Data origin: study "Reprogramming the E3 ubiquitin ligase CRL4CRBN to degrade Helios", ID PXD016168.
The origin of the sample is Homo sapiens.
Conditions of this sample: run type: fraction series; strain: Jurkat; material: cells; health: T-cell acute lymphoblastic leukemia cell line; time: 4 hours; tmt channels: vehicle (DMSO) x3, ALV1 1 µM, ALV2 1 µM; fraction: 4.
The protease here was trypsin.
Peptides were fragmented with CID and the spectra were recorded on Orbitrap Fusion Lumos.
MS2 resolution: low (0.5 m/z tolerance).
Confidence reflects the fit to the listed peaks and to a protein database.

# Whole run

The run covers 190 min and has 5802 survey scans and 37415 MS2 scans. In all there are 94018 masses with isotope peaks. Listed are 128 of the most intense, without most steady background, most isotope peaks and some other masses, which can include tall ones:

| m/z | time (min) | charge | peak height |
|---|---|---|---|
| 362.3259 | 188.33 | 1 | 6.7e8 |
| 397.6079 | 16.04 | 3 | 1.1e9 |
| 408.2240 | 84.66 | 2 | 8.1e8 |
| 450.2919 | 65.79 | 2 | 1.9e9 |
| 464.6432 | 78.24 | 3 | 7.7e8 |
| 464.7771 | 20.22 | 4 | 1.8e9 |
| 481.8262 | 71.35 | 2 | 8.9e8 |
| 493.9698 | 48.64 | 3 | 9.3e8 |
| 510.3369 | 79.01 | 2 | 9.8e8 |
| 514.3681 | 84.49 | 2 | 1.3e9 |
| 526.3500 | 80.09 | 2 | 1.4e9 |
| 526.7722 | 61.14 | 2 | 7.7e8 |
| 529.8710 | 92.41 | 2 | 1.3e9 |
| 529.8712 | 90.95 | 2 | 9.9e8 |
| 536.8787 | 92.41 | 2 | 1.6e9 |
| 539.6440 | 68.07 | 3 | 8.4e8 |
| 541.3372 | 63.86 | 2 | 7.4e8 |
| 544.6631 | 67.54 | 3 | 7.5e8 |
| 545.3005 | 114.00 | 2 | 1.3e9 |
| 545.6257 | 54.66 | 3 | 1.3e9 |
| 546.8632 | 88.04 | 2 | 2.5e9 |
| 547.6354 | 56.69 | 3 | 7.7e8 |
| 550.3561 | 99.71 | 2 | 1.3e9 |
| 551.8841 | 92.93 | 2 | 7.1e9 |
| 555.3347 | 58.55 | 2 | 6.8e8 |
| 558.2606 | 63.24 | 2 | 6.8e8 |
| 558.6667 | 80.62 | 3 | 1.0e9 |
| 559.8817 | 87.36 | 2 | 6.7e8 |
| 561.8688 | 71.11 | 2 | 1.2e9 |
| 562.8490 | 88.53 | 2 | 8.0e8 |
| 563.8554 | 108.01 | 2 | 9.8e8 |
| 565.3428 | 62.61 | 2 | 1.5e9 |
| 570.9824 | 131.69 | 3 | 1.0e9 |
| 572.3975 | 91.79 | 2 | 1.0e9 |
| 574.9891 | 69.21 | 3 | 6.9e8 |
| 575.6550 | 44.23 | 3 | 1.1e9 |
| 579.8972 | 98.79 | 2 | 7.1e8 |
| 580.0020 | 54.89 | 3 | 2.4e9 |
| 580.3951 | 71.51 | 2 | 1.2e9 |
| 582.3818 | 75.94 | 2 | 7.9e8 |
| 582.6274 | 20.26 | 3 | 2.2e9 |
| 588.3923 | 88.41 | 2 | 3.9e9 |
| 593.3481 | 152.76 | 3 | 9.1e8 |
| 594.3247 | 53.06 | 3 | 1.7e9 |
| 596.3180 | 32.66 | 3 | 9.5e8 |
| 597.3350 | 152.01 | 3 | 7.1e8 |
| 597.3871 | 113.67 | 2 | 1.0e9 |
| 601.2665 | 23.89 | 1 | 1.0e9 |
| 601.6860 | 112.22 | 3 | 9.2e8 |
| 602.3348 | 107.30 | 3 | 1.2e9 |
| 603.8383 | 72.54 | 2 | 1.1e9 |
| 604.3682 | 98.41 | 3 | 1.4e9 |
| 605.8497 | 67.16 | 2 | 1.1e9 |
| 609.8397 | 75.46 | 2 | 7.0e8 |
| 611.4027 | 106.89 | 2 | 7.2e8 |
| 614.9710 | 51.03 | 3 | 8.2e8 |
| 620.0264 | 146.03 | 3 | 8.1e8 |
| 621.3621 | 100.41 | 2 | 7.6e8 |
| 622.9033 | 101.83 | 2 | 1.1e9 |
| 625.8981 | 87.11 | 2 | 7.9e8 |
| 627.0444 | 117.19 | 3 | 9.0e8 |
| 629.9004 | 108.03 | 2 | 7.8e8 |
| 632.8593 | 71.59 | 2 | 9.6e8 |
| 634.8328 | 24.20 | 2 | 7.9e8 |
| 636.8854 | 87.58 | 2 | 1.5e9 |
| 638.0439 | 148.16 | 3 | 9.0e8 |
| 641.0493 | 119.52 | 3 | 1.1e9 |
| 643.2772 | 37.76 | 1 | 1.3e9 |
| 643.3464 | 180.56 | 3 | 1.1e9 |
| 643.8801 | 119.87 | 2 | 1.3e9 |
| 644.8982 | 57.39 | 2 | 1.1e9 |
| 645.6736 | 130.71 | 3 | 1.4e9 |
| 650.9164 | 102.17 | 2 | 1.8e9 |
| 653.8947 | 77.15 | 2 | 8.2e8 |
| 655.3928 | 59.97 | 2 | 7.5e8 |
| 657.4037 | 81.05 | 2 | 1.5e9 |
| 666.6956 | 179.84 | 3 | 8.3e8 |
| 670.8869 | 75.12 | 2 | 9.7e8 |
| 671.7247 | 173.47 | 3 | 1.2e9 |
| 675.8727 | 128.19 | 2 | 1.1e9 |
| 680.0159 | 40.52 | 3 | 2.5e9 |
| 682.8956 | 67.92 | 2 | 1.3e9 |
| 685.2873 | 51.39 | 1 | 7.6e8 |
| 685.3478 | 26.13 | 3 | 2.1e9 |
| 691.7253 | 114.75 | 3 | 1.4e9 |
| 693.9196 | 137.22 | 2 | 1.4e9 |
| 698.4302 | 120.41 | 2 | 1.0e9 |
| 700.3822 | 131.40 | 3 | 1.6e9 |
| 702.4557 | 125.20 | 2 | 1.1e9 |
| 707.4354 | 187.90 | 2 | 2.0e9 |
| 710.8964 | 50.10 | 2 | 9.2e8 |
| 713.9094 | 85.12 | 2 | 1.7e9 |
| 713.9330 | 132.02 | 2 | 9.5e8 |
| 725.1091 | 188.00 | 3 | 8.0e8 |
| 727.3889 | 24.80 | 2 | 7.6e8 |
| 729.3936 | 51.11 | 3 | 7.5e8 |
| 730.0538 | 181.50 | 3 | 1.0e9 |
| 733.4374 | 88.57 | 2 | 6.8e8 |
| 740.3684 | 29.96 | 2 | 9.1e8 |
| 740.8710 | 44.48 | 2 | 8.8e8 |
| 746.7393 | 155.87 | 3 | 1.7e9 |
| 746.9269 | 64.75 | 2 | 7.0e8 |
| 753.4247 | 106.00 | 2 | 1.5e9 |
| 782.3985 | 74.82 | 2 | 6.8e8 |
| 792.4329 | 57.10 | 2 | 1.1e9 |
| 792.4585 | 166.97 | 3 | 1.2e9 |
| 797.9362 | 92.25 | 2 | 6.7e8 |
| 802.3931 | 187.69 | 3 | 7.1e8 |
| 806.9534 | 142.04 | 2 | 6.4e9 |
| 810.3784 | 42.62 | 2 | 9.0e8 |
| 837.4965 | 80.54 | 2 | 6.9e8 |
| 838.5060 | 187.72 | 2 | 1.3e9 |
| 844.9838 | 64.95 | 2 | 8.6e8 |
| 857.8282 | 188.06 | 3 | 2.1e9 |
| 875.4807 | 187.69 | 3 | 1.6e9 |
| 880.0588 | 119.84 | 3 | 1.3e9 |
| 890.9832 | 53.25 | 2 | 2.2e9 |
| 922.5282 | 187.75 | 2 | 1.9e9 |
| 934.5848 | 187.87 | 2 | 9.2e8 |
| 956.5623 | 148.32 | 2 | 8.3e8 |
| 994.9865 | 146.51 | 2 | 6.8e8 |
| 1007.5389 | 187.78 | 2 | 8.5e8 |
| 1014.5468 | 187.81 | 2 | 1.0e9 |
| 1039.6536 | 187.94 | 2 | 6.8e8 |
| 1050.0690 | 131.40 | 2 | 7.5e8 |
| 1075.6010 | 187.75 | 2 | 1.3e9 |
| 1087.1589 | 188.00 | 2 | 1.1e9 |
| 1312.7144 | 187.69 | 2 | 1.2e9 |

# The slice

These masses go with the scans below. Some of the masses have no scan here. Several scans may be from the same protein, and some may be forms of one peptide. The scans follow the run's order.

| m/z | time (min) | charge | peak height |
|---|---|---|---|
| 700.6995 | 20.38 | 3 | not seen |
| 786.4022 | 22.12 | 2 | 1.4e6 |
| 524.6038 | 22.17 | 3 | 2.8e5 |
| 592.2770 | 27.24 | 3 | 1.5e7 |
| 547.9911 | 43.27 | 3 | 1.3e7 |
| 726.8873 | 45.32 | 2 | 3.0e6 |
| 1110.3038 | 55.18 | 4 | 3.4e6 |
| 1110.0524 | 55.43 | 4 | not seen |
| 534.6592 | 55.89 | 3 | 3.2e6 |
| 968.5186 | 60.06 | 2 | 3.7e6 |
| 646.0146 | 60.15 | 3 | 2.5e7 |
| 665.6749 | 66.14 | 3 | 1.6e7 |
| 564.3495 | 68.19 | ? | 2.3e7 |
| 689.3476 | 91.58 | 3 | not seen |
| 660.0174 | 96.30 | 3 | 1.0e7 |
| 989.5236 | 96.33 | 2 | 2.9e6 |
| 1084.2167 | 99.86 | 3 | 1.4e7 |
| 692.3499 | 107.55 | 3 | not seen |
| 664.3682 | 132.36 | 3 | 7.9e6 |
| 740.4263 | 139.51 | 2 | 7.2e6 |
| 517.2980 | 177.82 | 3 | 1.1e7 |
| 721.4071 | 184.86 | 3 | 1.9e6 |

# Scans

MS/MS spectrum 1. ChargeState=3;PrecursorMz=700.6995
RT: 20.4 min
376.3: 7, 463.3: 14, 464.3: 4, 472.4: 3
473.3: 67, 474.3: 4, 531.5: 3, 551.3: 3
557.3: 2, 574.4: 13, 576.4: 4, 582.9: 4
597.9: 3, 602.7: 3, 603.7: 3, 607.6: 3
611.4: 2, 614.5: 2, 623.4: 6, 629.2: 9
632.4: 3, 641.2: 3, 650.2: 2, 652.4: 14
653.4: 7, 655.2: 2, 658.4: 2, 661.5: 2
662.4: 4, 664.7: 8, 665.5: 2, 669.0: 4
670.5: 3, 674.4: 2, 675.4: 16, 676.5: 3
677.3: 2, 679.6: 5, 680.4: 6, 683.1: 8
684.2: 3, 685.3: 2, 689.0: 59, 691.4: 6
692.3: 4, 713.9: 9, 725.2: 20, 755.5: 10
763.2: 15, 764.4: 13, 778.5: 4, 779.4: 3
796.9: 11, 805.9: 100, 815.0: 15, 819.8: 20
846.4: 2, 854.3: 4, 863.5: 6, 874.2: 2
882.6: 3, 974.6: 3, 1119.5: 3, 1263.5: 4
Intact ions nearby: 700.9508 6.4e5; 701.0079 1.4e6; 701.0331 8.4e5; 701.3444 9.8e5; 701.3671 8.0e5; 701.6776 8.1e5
Labelled peaks: y1 = 376.3, y2 = 463.3, b8^2 = 531.5, b3 = 551.3, y3 = 576.4, b9^2 = 611.4, b4 = 652.4, b4 isotope = 653.4, y4-NH3 = 674.4, y4 = 691.4, y11^2 = 725.2, b12^2 = 763.2, y5 = 778.5, y5 isotope = 779.4, b13^2 = 819.8, b6 = 846.4, b7 = 974.6
Possible sequences: {"[+229.1629]-PHSTPPQSC[+57.0215]TSDLSK[+229.1629]": 0.99}

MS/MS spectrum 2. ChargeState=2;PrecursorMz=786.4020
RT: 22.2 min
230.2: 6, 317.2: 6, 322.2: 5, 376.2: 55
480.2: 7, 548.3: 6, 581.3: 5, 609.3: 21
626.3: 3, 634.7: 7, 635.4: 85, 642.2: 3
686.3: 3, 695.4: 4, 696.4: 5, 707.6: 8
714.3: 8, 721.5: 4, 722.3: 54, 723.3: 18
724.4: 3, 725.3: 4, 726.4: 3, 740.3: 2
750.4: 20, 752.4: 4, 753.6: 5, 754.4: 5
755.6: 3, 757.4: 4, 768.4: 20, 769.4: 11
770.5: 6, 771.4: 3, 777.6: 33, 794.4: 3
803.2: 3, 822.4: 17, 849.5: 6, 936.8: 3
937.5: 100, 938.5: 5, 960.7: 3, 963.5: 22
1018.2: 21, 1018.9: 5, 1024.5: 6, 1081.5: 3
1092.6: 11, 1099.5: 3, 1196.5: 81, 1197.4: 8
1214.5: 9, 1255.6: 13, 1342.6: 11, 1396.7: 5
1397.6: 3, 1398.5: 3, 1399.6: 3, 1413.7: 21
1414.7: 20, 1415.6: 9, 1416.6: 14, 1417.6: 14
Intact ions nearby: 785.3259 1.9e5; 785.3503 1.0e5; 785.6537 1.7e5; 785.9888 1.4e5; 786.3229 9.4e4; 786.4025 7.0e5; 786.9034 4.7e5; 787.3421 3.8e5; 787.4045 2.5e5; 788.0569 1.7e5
Labelled peaks: b1 = 317.2, y1 = 376.2, b2 = 480.2, y3 = 548.3, a3 = 581.3, b3 = 609.3, y4 = 635.4, a4 = 695.4, b4 = 723.3, b4 isotope = 724.4, y5 = 750.4, parent-H2O^2 = 777.6, a5 = 794.4, b5 = 822.4, y6 = 849.5, b6 = 937.5, b6 isotope = 938.5, y7 = 963.5, b7 = 1024.5, b8 = 1081.5, y8 = 1092.6, b9 = 1196.5, b9 isotope = 1197.4, y9 = 1255.6
Possible sequences: {"[+229.1629]-SYENVDSGDK[+229.1629]": 0.99}

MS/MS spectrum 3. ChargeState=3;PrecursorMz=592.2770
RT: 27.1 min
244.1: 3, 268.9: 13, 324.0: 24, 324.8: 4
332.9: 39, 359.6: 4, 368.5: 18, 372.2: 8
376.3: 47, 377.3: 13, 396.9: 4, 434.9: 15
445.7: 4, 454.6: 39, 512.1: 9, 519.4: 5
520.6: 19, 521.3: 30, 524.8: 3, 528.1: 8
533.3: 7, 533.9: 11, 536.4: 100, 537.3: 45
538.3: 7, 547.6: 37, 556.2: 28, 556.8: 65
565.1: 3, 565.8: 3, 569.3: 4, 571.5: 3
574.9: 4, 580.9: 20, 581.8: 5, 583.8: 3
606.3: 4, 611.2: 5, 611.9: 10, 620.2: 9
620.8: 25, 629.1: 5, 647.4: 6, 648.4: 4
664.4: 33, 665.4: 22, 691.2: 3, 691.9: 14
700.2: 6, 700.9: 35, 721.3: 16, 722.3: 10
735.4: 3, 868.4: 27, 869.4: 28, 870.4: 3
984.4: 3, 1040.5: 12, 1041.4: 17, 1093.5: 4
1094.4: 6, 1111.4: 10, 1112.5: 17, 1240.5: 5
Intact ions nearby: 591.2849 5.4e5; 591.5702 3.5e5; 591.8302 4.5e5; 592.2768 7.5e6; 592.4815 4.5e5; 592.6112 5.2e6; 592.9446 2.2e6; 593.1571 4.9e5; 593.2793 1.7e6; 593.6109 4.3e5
Labelled peaks: no assignments
Possible sequences: unassigned

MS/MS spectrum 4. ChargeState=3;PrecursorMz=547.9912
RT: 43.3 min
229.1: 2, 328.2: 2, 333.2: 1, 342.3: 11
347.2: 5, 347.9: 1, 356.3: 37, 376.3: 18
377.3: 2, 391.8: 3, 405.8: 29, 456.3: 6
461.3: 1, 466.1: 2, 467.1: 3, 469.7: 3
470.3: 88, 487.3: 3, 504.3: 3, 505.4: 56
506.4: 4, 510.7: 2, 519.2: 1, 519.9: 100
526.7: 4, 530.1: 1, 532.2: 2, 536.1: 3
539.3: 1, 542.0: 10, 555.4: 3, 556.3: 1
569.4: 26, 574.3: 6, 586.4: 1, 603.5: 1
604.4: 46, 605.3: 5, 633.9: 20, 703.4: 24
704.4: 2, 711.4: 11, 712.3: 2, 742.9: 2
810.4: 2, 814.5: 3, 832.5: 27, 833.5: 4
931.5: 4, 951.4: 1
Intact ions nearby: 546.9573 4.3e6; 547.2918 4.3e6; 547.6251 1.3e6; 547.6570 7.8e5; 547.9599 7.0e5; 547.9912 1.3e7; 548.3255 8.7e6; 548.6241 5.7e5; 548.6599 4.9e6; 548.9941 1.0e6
Labelled peaks: b5-H2O^2 = 347.2, b5^2 = 356.3, y1 = 376.3, y1 isotope = 377.3, b6^2 = 405.8, b7^2 = 470.3, y2 = 505.4, y2 isotope = 506.4, b8^2 = 519.9, parent-H2O^3 = 542.0, b9^2 or y8-H2O^2 = 569.4, b4 = 574.3, y3 = 604.4, y3 isotope = 605.3, b10^2 = 633.9, y4 = 703.4, y4 isotope = 704.4, b5 = 711.4, b5 isotope = 712.3, b6 = 810.4, y5-H2O = 814.5, y5 = 832.5, y5 isotope = 833.5, y6 = 931.5
Possible sequences: {"[+229.1629]-GLSSHVEVVEK[+229.1629]": 0.99}

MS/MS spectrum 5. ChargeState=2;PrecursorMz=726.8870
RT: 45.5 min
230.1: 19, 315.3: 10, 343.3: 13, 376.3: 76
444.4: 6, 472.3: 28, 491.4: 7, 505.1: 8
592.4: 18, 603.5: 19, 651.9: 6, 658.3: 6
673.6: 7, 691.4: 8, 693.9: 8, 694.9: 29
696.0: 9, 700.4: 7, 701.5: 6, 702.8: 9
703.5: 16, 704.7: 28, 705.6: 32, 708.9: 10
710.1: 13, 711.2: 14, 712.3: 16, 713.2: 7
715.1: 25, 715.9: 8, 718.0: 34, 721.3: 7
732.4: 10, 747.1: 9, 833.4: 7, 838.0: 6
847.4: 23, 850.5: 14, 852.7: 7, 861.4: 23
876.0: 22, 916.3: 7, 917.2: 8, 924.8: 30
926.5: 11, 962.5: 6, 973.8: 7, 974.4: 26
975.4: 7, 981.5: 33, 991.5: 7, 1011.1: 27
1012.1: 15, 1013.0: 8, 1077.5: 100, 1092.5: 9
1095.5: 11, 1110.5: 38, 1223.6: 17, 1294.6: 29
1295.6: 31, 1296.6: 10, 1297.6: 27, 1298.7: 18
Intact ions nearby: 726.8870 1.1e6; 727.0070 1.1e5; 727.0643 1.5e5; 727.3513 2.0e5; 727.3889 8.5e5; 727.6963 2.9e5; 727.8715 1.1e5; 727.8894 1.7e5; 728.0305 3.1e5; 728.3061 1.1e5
Labelled peaks: a1 = 315.3, b1 = 343.3, y1 = 376.3, a2 = 444.4, b2 = 472.3, y3 = 592.4, b3 = 603.5, y4-H2O = 703.5, parent-H2O^2 = 718.0, y4 = 721.3, b4 = 732.4, y5 = 850.5, b5 = 861.4, b6 = 962.5, y6 = 981.5, b7 = 1077.5, y7-H2O = 1092.5, y7 = 1110.5
Possible sequences: {"[+229.1629]-IEMEETDK[+229.1629]": 0.99}

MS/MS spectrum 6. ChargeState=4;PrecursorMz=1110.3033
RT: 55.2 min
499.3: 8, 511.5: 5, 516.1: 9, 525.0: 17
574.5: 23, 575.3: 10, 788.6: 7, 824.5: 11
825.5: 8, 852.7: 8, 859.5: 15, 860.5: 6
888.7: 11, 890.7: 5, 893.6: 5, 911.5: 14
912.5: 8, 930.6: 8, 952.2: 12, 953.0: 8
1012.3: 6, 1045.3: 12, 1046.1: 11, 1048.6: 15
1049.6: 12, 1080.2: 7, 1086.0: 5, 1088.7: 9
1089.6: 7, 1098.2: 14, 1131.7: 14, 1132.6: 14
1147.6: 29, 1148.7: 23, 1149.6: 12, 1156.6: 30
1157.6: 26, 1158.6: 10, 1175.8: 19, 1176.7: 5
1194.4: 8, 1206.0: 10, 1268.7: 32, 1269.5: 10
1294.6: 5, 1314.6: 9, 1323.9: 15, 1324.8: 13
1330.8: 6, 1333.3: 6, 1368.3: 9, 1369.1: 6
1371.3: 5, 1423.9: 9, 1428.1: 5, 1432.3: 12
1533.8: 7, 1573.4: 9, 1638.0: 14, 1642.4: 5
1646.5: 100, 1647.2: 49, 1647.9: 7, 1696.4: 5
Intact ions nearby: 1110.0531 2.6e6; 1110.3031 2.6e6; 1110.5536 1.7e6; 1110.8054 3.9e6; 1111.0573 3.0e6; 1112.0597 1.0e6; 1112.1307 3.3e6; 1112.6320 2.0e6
Labelled peaks: b3 = 499.3, b8^2 = 525.0, b9^2 = 574.5, b13^2 = 788.6, b6 = 824.5, b6 isotope = 825.5, y5 = 859.5, y5 isotope = 860.5, y23^3 = 888.7, b7-H2O = 893.6, b7 = 911.5, y6 = 930.6, b16^2 = 952.2, b18^2 = 1045.3, b8 = 1048.6, b8 isotope = 1049.6, b19^2 = 1088.7, y19^2 = 1131.7, b9 = 1147.6, b9 isotope = 1148.7, y8 = 1156.6, y8 isotope = 1157.6
Possible sequences: {"[+229.1629]-VVAPVESHVPESN[+0.9840]QAQGESPAANEGTTVQHPEAPQEEK[+229.1629] as its M+1 isotope": 0.65, "[+229.1629]-VVAPVESHVPESNQAQ[+0.9840]GESPAANEGTTVQHPEAPQEEK[+229.1629] as its M+1 isotope": 0.10, "[+229.1629]-VVAPVESHVPESNQ[+0.9840]AQGESPAANEGTTVQHPEAPQEEK[+229.1629] as its M+1 isotope": 0.10}

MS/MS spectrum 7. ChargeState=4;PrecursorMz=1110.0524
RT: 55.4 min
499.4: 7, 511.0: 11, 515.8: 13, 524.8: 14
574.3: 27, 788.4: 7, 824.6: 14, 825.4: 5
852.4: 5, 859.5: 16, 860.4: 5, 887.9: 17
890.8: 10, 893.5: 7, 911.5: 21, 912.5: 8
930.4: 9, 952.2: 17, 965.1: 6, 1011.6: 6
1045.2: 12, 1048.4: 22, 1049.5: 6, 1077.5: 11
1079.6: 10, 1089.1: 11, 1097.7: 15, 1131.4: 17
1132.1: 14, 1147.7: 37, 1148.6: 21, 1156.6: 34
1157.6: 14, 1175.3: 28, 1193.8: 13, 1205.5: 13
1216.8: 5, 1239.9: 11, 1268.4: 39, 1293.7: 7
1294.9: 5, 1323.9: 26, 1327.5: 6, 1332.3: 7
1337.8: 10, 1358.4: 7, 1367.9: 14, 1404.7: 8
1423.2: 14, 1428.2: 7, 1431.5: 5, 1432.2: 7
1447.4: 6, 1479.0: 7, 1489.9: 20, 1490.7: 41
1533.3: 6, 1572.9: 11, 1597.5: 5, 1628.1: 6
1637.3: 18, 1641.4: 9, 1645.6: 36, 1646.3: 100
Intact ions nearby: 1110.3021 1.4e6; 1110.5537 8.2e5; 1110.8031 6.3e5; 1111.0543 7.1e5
Labelled peaks: b3 = 499.4, b8^2 = 524.8, b9^2 = 574.3, b13^2 = 788.4, b6 = 824.6, b14^2 = 852.4, y5 = 859.5, y5 isotope = 860.4, b15^2 = 887.9, b7-H2O = 893.5, b7 = 911.5, y6 = 930.4, b16^2 = 952.2, b18^2 = 1045.2, b19-H2O^2 = 1079.6, y29^3 = 1097.7, y19^2 = 1131.4, b9 = 1147.7, b9 isotope = 1148.6, y8 = 1156.6, y8 isotope = 1157.6, y20^2 = 1175.3, b33^3 = 1193.8, y32^3 = 1205.5, y21^2 = 1239.9, y22^2 = 1268.4, y9 = 1293.7, y23^2 = 1332.3, b25^2 = 1358.4, y24^2 = 1367.9, y10-NH3 = 1404.7, y25-NH3^2 or y25-H2O^2 = 1423.2, y25^2 = 1432.2, b29^2 = 1572.9, y28^2 = 1597.5, b30^2 = 1641.4, y29^2 = 1645.6
Possible sequences: {"[+229.1629]-VVAPVESHVPESN[+0.9840]QAQGESPAANEGTTVQHPEAPQEEK[+229.1629]": 0.80, "[+229.1629]-VVAPVESHVPESNQ[+0.9840]AQGESPAANEGTTVQHPEAPQEEK[+229.1629]": 0.10}
Localization is not certain.

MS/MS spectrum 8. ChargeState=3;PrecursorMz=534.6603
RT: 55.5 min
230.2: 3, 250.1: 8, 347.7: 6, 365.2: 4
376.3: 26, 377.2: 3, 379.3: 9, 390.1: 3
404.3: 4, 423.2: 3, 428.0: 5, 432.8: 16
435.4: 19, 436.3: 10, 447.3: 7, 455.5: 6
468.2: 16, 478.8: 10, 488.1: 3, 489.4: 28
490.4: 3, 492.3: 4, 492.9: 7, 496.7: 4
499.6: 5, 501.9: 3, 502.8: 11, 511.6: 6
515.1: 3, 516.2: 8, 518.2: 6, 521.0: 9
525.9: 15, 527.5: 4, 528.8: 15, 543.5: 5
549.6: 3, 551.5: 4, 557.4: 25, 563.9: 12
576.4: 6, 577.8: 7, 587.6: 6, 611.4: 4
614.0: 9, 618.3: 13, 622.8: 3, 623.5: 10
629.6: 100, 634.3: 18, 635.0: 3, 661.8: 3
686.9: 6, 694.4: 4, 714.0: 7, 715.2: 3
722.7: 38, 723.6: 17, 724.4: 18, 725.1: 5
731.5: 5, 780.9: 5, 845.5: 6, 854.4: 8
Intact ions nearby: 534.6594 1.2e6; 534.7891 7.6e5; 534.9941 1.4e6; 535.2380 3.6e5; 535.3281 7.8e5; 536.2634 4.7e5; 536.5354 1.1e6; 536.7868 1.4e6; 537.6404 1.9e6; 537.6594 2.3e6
Labelled peaks: y1 = 376.3, y1 isotope = 377.2, b4^2 = 379.3, y5^2 = 423.2, y6-H2O^2 = 478.8, y2 = 489.4, y2 isotope = 490.4, parent-H2O^3 = 528.8, b7^2 = 557.4, b8^2 = 614.0, y3 = 618.3, y4 = 731.5, y5 = 845.5
Possible sequences: {"[+229.1629]-LREENLELK[+229.1629]": 0.99}

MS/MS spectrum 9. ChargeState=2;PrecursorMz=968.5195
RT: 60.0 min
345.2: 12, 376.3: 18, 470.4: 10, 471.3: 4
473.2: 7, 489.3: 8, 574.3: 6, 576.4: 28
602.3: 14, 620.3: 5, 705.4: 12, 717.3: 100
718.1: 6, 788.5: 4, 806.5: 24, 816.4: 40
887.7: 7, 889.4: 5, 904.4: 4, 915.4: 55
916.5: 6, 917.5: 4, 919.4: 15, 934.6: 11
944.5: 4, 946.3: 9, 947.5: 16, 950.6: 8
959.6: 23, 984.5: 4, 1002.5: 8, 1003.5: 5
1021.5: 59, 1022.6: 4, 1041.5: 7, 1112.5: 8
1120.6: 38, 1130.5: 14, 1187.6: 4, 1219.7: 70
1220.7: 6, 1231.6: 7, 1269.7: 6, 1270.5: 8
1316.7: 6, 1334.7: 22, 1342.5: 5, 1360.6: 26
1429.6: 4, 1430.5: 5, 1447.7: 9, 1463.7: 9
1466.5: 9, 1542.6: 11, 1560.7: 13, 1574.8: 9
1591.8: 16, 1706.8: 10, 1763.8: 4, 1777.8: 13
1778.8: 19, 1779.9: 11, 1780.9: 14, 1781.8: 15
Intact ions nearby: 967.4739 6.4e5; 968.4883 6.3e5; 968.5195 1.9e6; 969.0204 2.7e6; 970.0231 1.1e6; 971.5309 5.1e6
Labelled peaks: b1 = 345.2, y1 = 376.3, b2 = 473.2, y2 = 489.3, a3 = 574.3, y3 = 576.4, b3 = 602.3, y4 = 705.4, b4 = 717.3, b4 isotope = 718.1, y5 = 806.5, b5 = 816.4, b6 = 915.4, y6 = 934.6, parent-H2O^2 = 959.6, b7-H2O = 984.5, b7 = 1002.5, y7 = 1021.5, y7 isotope = 1022.6, b8-H2O = 1112.5, y8 = 1120.6, b8 = 1130.5, y9 = 1219.7, y9 isotope = 1220.7, b9 = 1231.6, y10-H2O = 1316.7, y10 = 1334.7, b10-H2O = 1342.5, b10 = 1360.6, b11-H2O = 1429.6, b11-NH3 = 1430.5, b11 = 1447.7, y11 = 1463.7, b12-H2O = 1542.6, b12 = 1560.7, y12-NH3 = 1574.8, y12 = 1591.8
Possible sequences: {"[+229.1629]-DQEDVVSQTESLK[+229.1629]": 0.99}

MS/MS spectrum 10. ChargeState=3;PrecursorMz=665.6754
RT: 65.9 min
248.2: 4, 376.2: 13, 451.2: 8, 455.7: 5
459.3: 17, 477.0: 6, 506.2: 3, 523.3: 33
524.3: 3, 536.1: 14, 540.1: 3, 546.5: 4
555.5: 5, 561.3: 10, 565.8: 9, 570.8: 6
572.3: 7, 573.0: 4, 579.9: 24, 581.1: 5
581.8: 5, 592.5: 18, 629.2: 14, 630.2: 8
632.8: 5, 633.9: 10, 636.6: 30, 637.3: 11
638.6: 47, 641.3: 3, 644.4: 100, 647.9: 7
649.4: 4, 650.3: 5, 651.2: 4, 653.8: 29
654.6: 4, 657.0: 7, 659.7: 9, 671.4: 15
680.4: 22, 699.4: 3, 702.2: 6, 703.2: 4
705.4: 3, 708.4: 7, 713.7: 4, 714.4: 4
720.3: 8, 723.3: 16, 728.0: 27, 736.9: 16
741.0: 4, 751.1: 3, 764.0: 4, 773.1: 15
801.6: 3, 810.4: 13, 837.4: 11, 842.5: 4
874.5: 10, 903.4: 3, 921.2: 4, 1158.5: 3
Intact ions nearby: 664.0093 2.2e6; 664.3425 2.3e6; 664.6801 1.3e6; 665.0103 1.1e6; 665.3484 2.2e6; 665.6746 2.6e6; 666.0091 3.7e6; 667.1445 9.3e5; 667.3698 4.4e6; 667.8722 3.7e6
Labelled peaks: y1 = 376.2, y3 = 592.5, b9^2 = 638.6
Possible sequences: {"[+229.1629]-M[+15.9949]YIYSGN[+0.9840]SLQDTK[+229.1629]": 0.85}

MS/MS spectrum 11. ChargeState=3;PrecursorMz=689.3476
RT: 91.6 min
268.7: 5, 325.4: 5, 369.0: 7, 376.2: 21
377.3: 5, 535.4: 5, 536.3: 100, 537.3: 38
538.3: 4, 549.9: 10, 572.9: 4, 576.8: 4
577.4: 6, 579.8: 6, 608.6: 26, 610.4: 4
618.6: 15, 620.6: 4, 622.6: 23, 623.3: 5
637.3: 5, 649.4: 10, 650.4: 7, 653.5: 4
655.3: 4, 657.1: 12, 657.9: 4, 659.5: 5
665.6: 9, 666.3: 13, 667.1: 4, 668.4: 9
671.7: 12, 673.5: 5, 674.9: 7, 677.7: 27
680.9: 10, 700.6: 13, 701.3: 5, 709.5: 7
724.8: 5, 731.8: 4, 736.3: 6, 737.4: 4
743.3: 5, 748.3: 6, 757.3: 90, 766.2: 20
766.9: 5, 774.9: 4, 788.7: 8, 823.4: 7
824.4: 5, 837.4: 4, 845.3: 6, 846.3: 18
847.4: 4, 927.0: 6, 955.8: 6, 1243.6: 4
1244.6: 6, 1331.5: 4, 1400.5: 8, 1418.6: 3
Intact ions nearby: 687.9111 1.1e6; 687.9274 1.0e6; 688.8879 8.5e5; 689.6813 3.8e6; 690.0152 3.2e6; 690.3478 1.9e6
Labelled peaks: y2^2 = 268.7, y3^2 = 325.4, y1 = 376.2, y1 isotope = 377.3, y2 = 536.3, y2 isotope = 537.3, b9^2 = 572.9, y8^2 = 610.4, b10^2 = 622.6, y3 = 649.4, b11-H2O^2 = 657.1, b11^2 = 666.3, b12-H2O^2 = 700.6, b12^2 = 709.5, y4 = 736.3, b13-H2O^2 or b13-NH3^2 = 757.3, b13^2 = 766.2, y5 = 823.4, b14^2 = 846.3, b10 = 1243.6
Possible sequences: {"DVYLQDIHC[+57.0215]VSSLC[+57.0215]K[+229.1629]": 0.99}

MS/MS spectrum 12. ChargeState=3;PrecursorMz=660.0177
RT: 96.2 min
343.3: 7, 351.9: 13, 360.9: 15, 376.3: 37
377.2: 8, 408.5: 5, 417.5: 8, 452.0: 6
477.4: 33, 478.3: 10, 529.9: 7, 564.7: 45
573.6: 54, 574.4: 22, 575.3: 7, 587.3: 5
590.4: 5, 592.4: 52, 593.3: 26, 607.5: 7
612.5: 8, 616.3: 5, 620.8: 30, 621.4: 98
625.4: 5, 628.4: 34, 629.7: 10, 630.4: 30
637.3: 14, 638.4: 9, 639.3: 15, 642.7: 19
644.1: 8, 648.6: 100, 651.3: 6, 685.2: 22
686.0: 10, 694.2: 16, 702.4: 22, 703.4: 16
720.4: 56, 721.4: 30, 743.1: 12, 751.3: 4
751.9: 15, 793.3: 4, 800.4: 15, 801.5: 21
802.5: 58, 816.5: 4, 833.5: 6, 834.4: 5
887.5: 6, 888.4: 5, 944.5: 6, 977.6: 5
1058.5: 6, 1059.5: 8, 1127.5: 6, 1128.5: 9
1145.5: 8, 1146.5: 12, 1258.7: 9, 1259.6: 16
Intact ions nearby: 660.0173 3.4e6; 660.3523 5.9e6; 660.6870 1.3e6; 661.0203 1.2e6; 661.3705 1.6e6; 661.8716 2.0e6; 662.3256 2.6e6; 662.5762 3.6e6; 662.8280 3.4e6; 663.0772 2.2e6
Compared with scan 10, the neutral mass is about 16.97 Da lighter. The peaks in common include that scan's y1 and y3. Moved by the same mass, divided by the ion's charge: scan 10's b9^2 to 629.7.
Labelled peaks: y4^2 = 360.9, y1 = 376.3, y1 isotope = 377.2, y5^2 = 417.5, y2 = 477.4, y2 isotope = 478.3, b7^2 = 529.9, b8^2 = 573.6, y3 = 592.4, y3 isotope = 593.3, b9-H2O^2 = 620.8, b9^2 = 629.7, b3 = 637.3, b10^2 = 694.2, y4-H2O = 702.4, y4 = 720.4, y4 isotope = 721.4, b11^2 = 751.3, b4 = 800.4, y5-NH3 = 816.5, y5 = 833.5, b5 = 887.5, b6 = 944.5, b7 = 1058.5, b8-H2O = 1127.5, b8-NH3 = 1128.5, b8 = 1145.5, b9 = 1258.7
Possible sequences: {"[+229.1629]-MYIYSGNSLQDTK[+229.1629]": 0.99}

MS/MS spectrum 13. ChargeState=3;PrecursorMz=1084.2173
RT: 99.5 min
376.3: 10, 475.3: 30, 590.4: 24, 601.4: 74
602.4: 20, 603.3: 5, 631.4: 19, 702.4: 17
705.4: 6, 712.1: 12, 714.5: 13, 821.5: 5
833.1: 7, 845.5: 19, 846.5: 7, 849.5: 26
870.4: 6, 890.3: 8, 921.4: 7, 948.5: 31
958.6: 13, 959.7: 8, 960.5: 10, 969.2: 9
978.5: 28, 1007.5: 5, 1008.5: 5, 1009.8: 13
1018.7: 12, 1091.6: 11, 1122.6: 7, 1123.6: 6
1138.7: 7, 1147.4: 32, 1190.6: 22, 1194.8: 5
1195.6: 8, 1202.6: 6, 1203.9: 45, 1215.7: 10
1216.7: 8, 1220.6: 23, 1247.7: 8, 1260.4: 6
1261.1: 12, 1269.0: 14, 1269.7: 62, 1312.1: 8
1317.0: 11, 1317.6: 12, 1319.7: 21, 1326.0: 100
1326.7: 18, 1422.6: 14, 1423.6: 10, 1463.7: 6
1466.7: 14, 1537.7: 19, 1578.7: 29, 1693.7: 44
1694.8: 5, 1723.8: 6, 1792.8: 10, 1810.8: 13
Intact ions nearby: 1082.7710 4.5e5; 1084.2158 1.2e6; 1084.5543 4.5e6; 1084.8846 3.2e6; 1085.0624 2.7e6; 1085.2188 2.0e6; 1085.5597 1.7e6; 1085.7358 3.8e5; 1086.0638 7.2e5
Labelled peaks: y1 = 376.3, y4 = 601.4, y4 isotope = 602.4, b6-H2O = 705.4, b12^2 = 712.1, y5 = 714.5, b15^2 = 833.1, y6 = 845.5, y6 isotope = 846.5, b7 = 870.4, b16^2 = 890.3, y7 = 958.6, y7 isotope = 959.7, b18^2 = 969.2, b8 = 1007.5, b19-H2O^2 = 1009.8, b19^2 = 1018.7, b21^2 = 1147.4, b22^2 = 1203.9, y9 = 1215.7, y9 isotope = 1216.7, b23^2 = 1269.0, b24-H2O^2 or b24-NH3^2 = 1317.0, y23-H2O^2 = 1319.7, b24^2 = 1326.0, b12 = 1422.6, b12 isotope = 1423.6
Possible sequences: {"[+229.1629]-GGPPGQFHDNAN[+0.9840]GGQNGTVQEIMIPAGK[+229.1629]": 0.60, "[+229.1629]-GGPPGQFHDN[+0.9840]ANGGQNGTVQEIMIPAGK[+229.1629]": 0.10}
Localization is not certain.

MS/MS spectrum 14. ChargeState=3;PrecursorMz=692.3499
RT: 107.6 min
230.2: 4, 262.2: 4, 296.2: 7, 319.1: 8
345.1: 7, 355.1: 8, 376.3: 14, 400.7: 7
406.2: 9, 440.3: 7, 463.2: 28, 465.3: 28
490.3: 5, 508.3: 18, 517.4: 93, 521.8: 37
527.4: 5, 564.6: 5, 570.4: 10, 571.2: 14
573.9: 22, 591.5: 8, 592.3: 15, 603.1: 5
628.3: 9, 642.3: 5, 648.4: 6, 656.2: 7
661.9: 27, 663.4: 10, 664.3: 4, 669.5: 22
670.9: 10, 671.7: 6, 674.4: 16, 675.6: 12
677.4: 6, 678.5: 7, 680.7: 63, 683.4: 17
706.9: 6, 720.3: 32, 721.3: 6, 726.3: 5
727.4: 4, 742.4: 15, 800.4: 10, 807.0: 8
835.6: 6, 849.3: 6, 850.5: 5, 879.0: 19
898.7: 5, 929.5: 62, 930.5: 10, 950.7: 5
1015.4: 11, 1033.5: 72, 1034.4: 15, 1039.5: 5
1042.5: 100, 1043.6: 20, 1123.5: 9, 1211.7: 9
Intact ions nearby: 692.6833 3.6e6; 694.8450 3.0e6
Labelled peaks: y2 = 262.2, y3 = 319.1, y4 = 406.2, b2 = 440.3, y5 = 463.2, b6^2 = 465.3, y11-H2O^2 = 508.3, y11^2 = 517.4, b7^2 = 521.8, b3 = 527.4, b8^2 = 570.4, y12^2 = 573.9, y6 = 592.3, y7 = 663.4, y7 isotope = 664.3, b10-H2O^2 or b4-H2O = 669.5, b10^2 = 678.5, b11^2 = 706.9, y8 = 720.3, y8 isotope = 721.3, b12^2 = 742.4, b5 = 800.4, b13^2 = 807.0, b14^2 = 835.6, y9 = 849.3, b15^2 = 879.0, b6 = 929.5, b6 isotope = 930.5, y11-H2O = 1015.4, y11 = 1033.5, y11 isotope = 1034.4, b7 = 1042.5, b7 isotope = 1043.6
Possible sequences: {"[+229.1629]-PLSC[+57.0215]LELPSEGAEGSGSR": 0.99}

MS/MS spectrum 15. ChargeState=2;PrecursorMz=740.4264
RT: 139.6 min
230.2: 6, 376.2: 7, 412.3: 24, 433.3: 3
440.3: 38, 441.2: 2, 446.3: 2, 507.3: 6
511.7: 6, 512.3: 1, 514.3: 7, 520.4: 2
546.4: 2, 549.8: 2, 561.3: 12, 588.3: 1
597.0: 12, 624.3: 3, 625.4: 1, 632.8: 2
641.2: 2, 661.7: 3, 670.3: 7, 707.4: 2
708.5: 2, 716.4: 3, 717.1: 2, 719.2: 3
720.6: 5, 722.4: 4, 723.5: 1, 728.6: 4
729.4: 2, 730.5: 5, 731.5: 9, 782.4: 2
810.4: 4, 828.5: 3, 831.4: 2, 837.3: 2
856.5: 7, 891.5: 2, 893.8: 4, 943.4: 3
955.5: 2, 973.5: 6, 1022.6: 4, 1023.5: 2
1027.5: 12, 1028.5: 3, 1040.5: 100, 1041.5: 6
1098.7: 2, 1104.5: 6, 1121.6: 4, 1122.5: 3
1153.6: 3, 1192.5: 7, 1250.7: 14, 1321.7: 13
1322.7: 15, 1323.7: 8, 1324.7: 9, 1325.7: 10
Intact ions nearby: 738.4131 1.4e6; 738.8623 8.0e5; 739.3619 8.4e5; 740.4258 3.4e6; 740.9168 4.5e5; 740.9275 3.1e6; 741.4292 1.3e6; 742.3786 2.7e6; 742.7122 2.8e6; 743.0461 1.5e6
Labelled peaks: y1 = 376.2, a2 = 412.3, b2 = 440.3, b2 isotope = 441.2, y2 = 507.3, b4 = 624.3, b4 isotope = 625.4, y3 = 670.3, parent-H2O^2 = 731.5, a5 = 782.4, b5 = 810.4, y4 = 856.5, y5 = 943.4, b6-H2O = 955.5, b6 = 973.5, y6-H2O = 1022.6, y6 = 1040.5, y6 isotope = 1041.5, b7 = 1104.5, y7 = 1153.6
Possible sequences: {"[+229.1629]-PIPSWYMK[+229.1629]": 0.99}

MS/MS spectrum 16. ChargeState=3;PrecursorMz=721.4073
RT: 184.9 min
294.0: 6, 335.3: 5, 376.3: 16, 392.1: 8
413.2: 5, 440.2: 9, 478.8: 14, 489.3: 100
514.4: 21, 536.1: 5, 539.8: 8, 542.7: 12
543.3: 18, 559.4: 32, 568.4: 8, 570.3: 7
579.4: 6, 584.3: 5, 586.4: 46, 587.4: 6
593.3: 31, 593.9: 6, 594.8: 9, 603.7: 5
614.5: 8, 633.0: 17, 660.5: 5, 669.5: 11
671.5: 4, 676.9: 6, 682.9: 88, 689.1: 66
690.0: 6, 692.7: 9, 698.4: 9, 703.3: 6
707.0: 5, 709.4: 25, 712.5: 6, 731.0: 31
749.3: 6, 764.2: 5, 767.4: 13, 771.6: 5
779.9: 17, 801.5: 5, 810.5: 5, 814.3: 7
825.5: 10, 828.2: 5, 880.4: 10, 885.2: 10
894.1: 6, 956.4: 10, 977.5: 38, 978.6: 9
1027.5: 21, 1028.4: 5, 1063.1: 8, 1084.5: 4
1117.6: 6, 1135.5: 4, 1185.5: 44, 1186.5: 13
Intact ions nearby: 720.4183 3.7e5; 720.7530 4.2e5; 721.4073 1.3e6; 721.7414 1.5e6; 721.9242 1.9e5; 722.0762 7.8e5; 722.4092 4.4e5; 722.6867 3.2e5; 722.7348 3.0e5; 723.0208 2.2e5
Labelled peaks: y4-H3PO4^2 = 335.3, y1 = 376.3, y6-H3PO4^2 = 440.2, b7^2 = 478.8, y2 = 489.3, b8^2 = 514.4, y7^2 = 539.8, b9^2 = 542.7, b3 = 543.3, y8-H2O^2 = 559.4, y8^2 or y3-H2O = 568.4, b10-H2O^2 = 584.3, y3 = 586.4, y3 isotope = 587.4, b10^2 = 593.3, y9-H2O^2 = 594.8, b11-H2O^2 = 633.0, y10^2 or y4-H3PO4 = 669.5, parent-H3PO4^3 = 689.1, b12^2 = 698.4, y4-H2O = 749.3, y4 = 767.4, b13-H2O^2 = 779.9, y13-H2O^2 = 801.5, y13^2 = 810.5, b6 = 825.5, y5 = 880.4, b15-H2O^2 = 885.2, b15^2 = 894.1, b7 = 956.4, y6 = 977.5, y6 isotope = 978.6, b8 = 1027.5, b8 isotope = 1028.4, b9 = 1084.5, y8-H2O = 1117.6, y8 = 1135.5, b10 = 1185.5, b10 isotope = 1186.5
Possible sequences: {"[+229.1629]-ISLPGQMAGTPIT[+79.9663]PLK[+229.1629]": 0.99}

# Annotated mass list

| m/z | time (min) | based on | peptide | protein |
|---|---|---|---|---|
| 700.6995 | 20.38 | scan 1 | [+229.1629]-PHSTPPQSC[+57.0215]TSDLSK[+229.1629] | SPEN |
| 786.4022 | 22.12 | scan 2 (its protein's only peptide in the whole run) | [+229.1629]-SYENVDSGDK[+229.1629] | LATS1 (rests on one peptide) |
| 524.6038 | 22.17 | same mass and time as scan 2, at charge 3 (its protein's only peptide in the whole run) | [+229.1629]-SYENVDSGDK[+229.1629] | LATS1 (rests on one peptide) |
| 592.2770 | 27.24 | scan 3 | unassigned | - |
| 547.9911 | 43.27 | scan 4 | [+229.1629]-GLSSHVEVVEK[+229.1629] | SPEN |
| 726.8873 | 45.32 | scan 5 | [+229.1629]-IEMEETDK[+229.1629] | TNIP1 |
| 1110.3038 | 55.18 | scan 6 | [+229.1629]-VVAPVESHVPESN[+0.9840]QAQGESPAANEGTTVQHPEAPQEEK[+229.1629] as its M+1 isotope (uncertain) | SPEN |
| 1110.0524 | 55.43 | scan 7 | [+229.1629]-VVAPVESHVPESN[+0.9840]QAQGESPAANEGTTVQHPEAPQEEK[+229.1629] (site uncertain) | SPEN |
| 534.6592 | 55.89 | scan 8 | [+229.1629]-LREENLELK[+229.1629] | TNIP1 |
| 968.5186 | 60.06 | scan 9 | [+229.1629]-DQEDVVSQTESLK[+229.1629] | SPEN |
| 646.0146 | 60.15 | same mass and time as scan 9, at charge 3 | [+229.1629]-DQEDVVSQTESLK[+229.1629] | SPEN |
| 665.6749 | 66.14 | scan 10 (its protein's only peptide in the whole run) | [+229.1629]-M[+15.9949]YIYSGN[+0.9840]SLQDTK[+229.1629] | PHAF1 (rests on one peptide) |
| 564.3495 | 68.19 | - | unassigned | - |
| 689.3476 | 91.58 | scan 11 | DVYLQDIHC[+57.0215]VSSLC[+57.0215]K[+229.1629] | ARHGAP30 |
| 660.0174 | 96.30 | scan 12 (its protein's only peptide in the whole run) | [+229.1629]-MYIYSGNSLQDTK[+229.1629] | PHAF1 (rests on one peptide) |
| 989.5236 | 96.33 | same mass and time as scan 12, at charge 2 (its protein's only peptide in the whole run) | [+229.1629]-MYIYSGNSLQDTK[+229.1629] | PHAF1 (rests on one peptide) |
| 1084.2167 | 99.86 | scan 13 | [+229.1629]-GGPPGQFHDNAN[+0.9840]GGQNGTVQEIMIPAGK[+229.1629] (uncertain) | KHSRP, if the peptide is right |
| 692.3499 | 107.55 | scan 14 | [+229.1629]-PLSC[+57.0215]LELPSEGAEGSGSR | ARHGAP30 |
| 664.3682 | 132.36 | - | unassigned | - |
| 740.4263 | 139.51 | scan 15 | [+229.1629]-PIPSWYMK[+229.1629] | SPEN |
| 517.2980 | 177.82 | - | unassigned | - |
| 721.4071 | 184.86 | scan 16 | [+229.1629]-ISLPGQMAGTPIT[+79.9663]PLK[+229.1629] | GORASP2 |

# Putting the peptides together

- Scans 1, 4, 6, 7, 9 and 15: 5 peptides of Msx2-interacting protein (SPEN, Q96T58). These scans cover residues 944-954, 1489-1496, 2348-2385, 2390-2404 and 3584-3596 of its 3664 residues.
- Scans 5 and 8: 2 peptides of TNFAIP3-interacting protein 1 (TNIP1, Q15025). These scans cover residues 240-248 and 374-381 of its 636 residues.
- Scans 11 and 14: 2 peptides of Rho GTPase-activating protein 30 (ARHGAP30, Q7Z6I6). These scans cover residues 81-95 and 1046-1063 of its 1101 residues.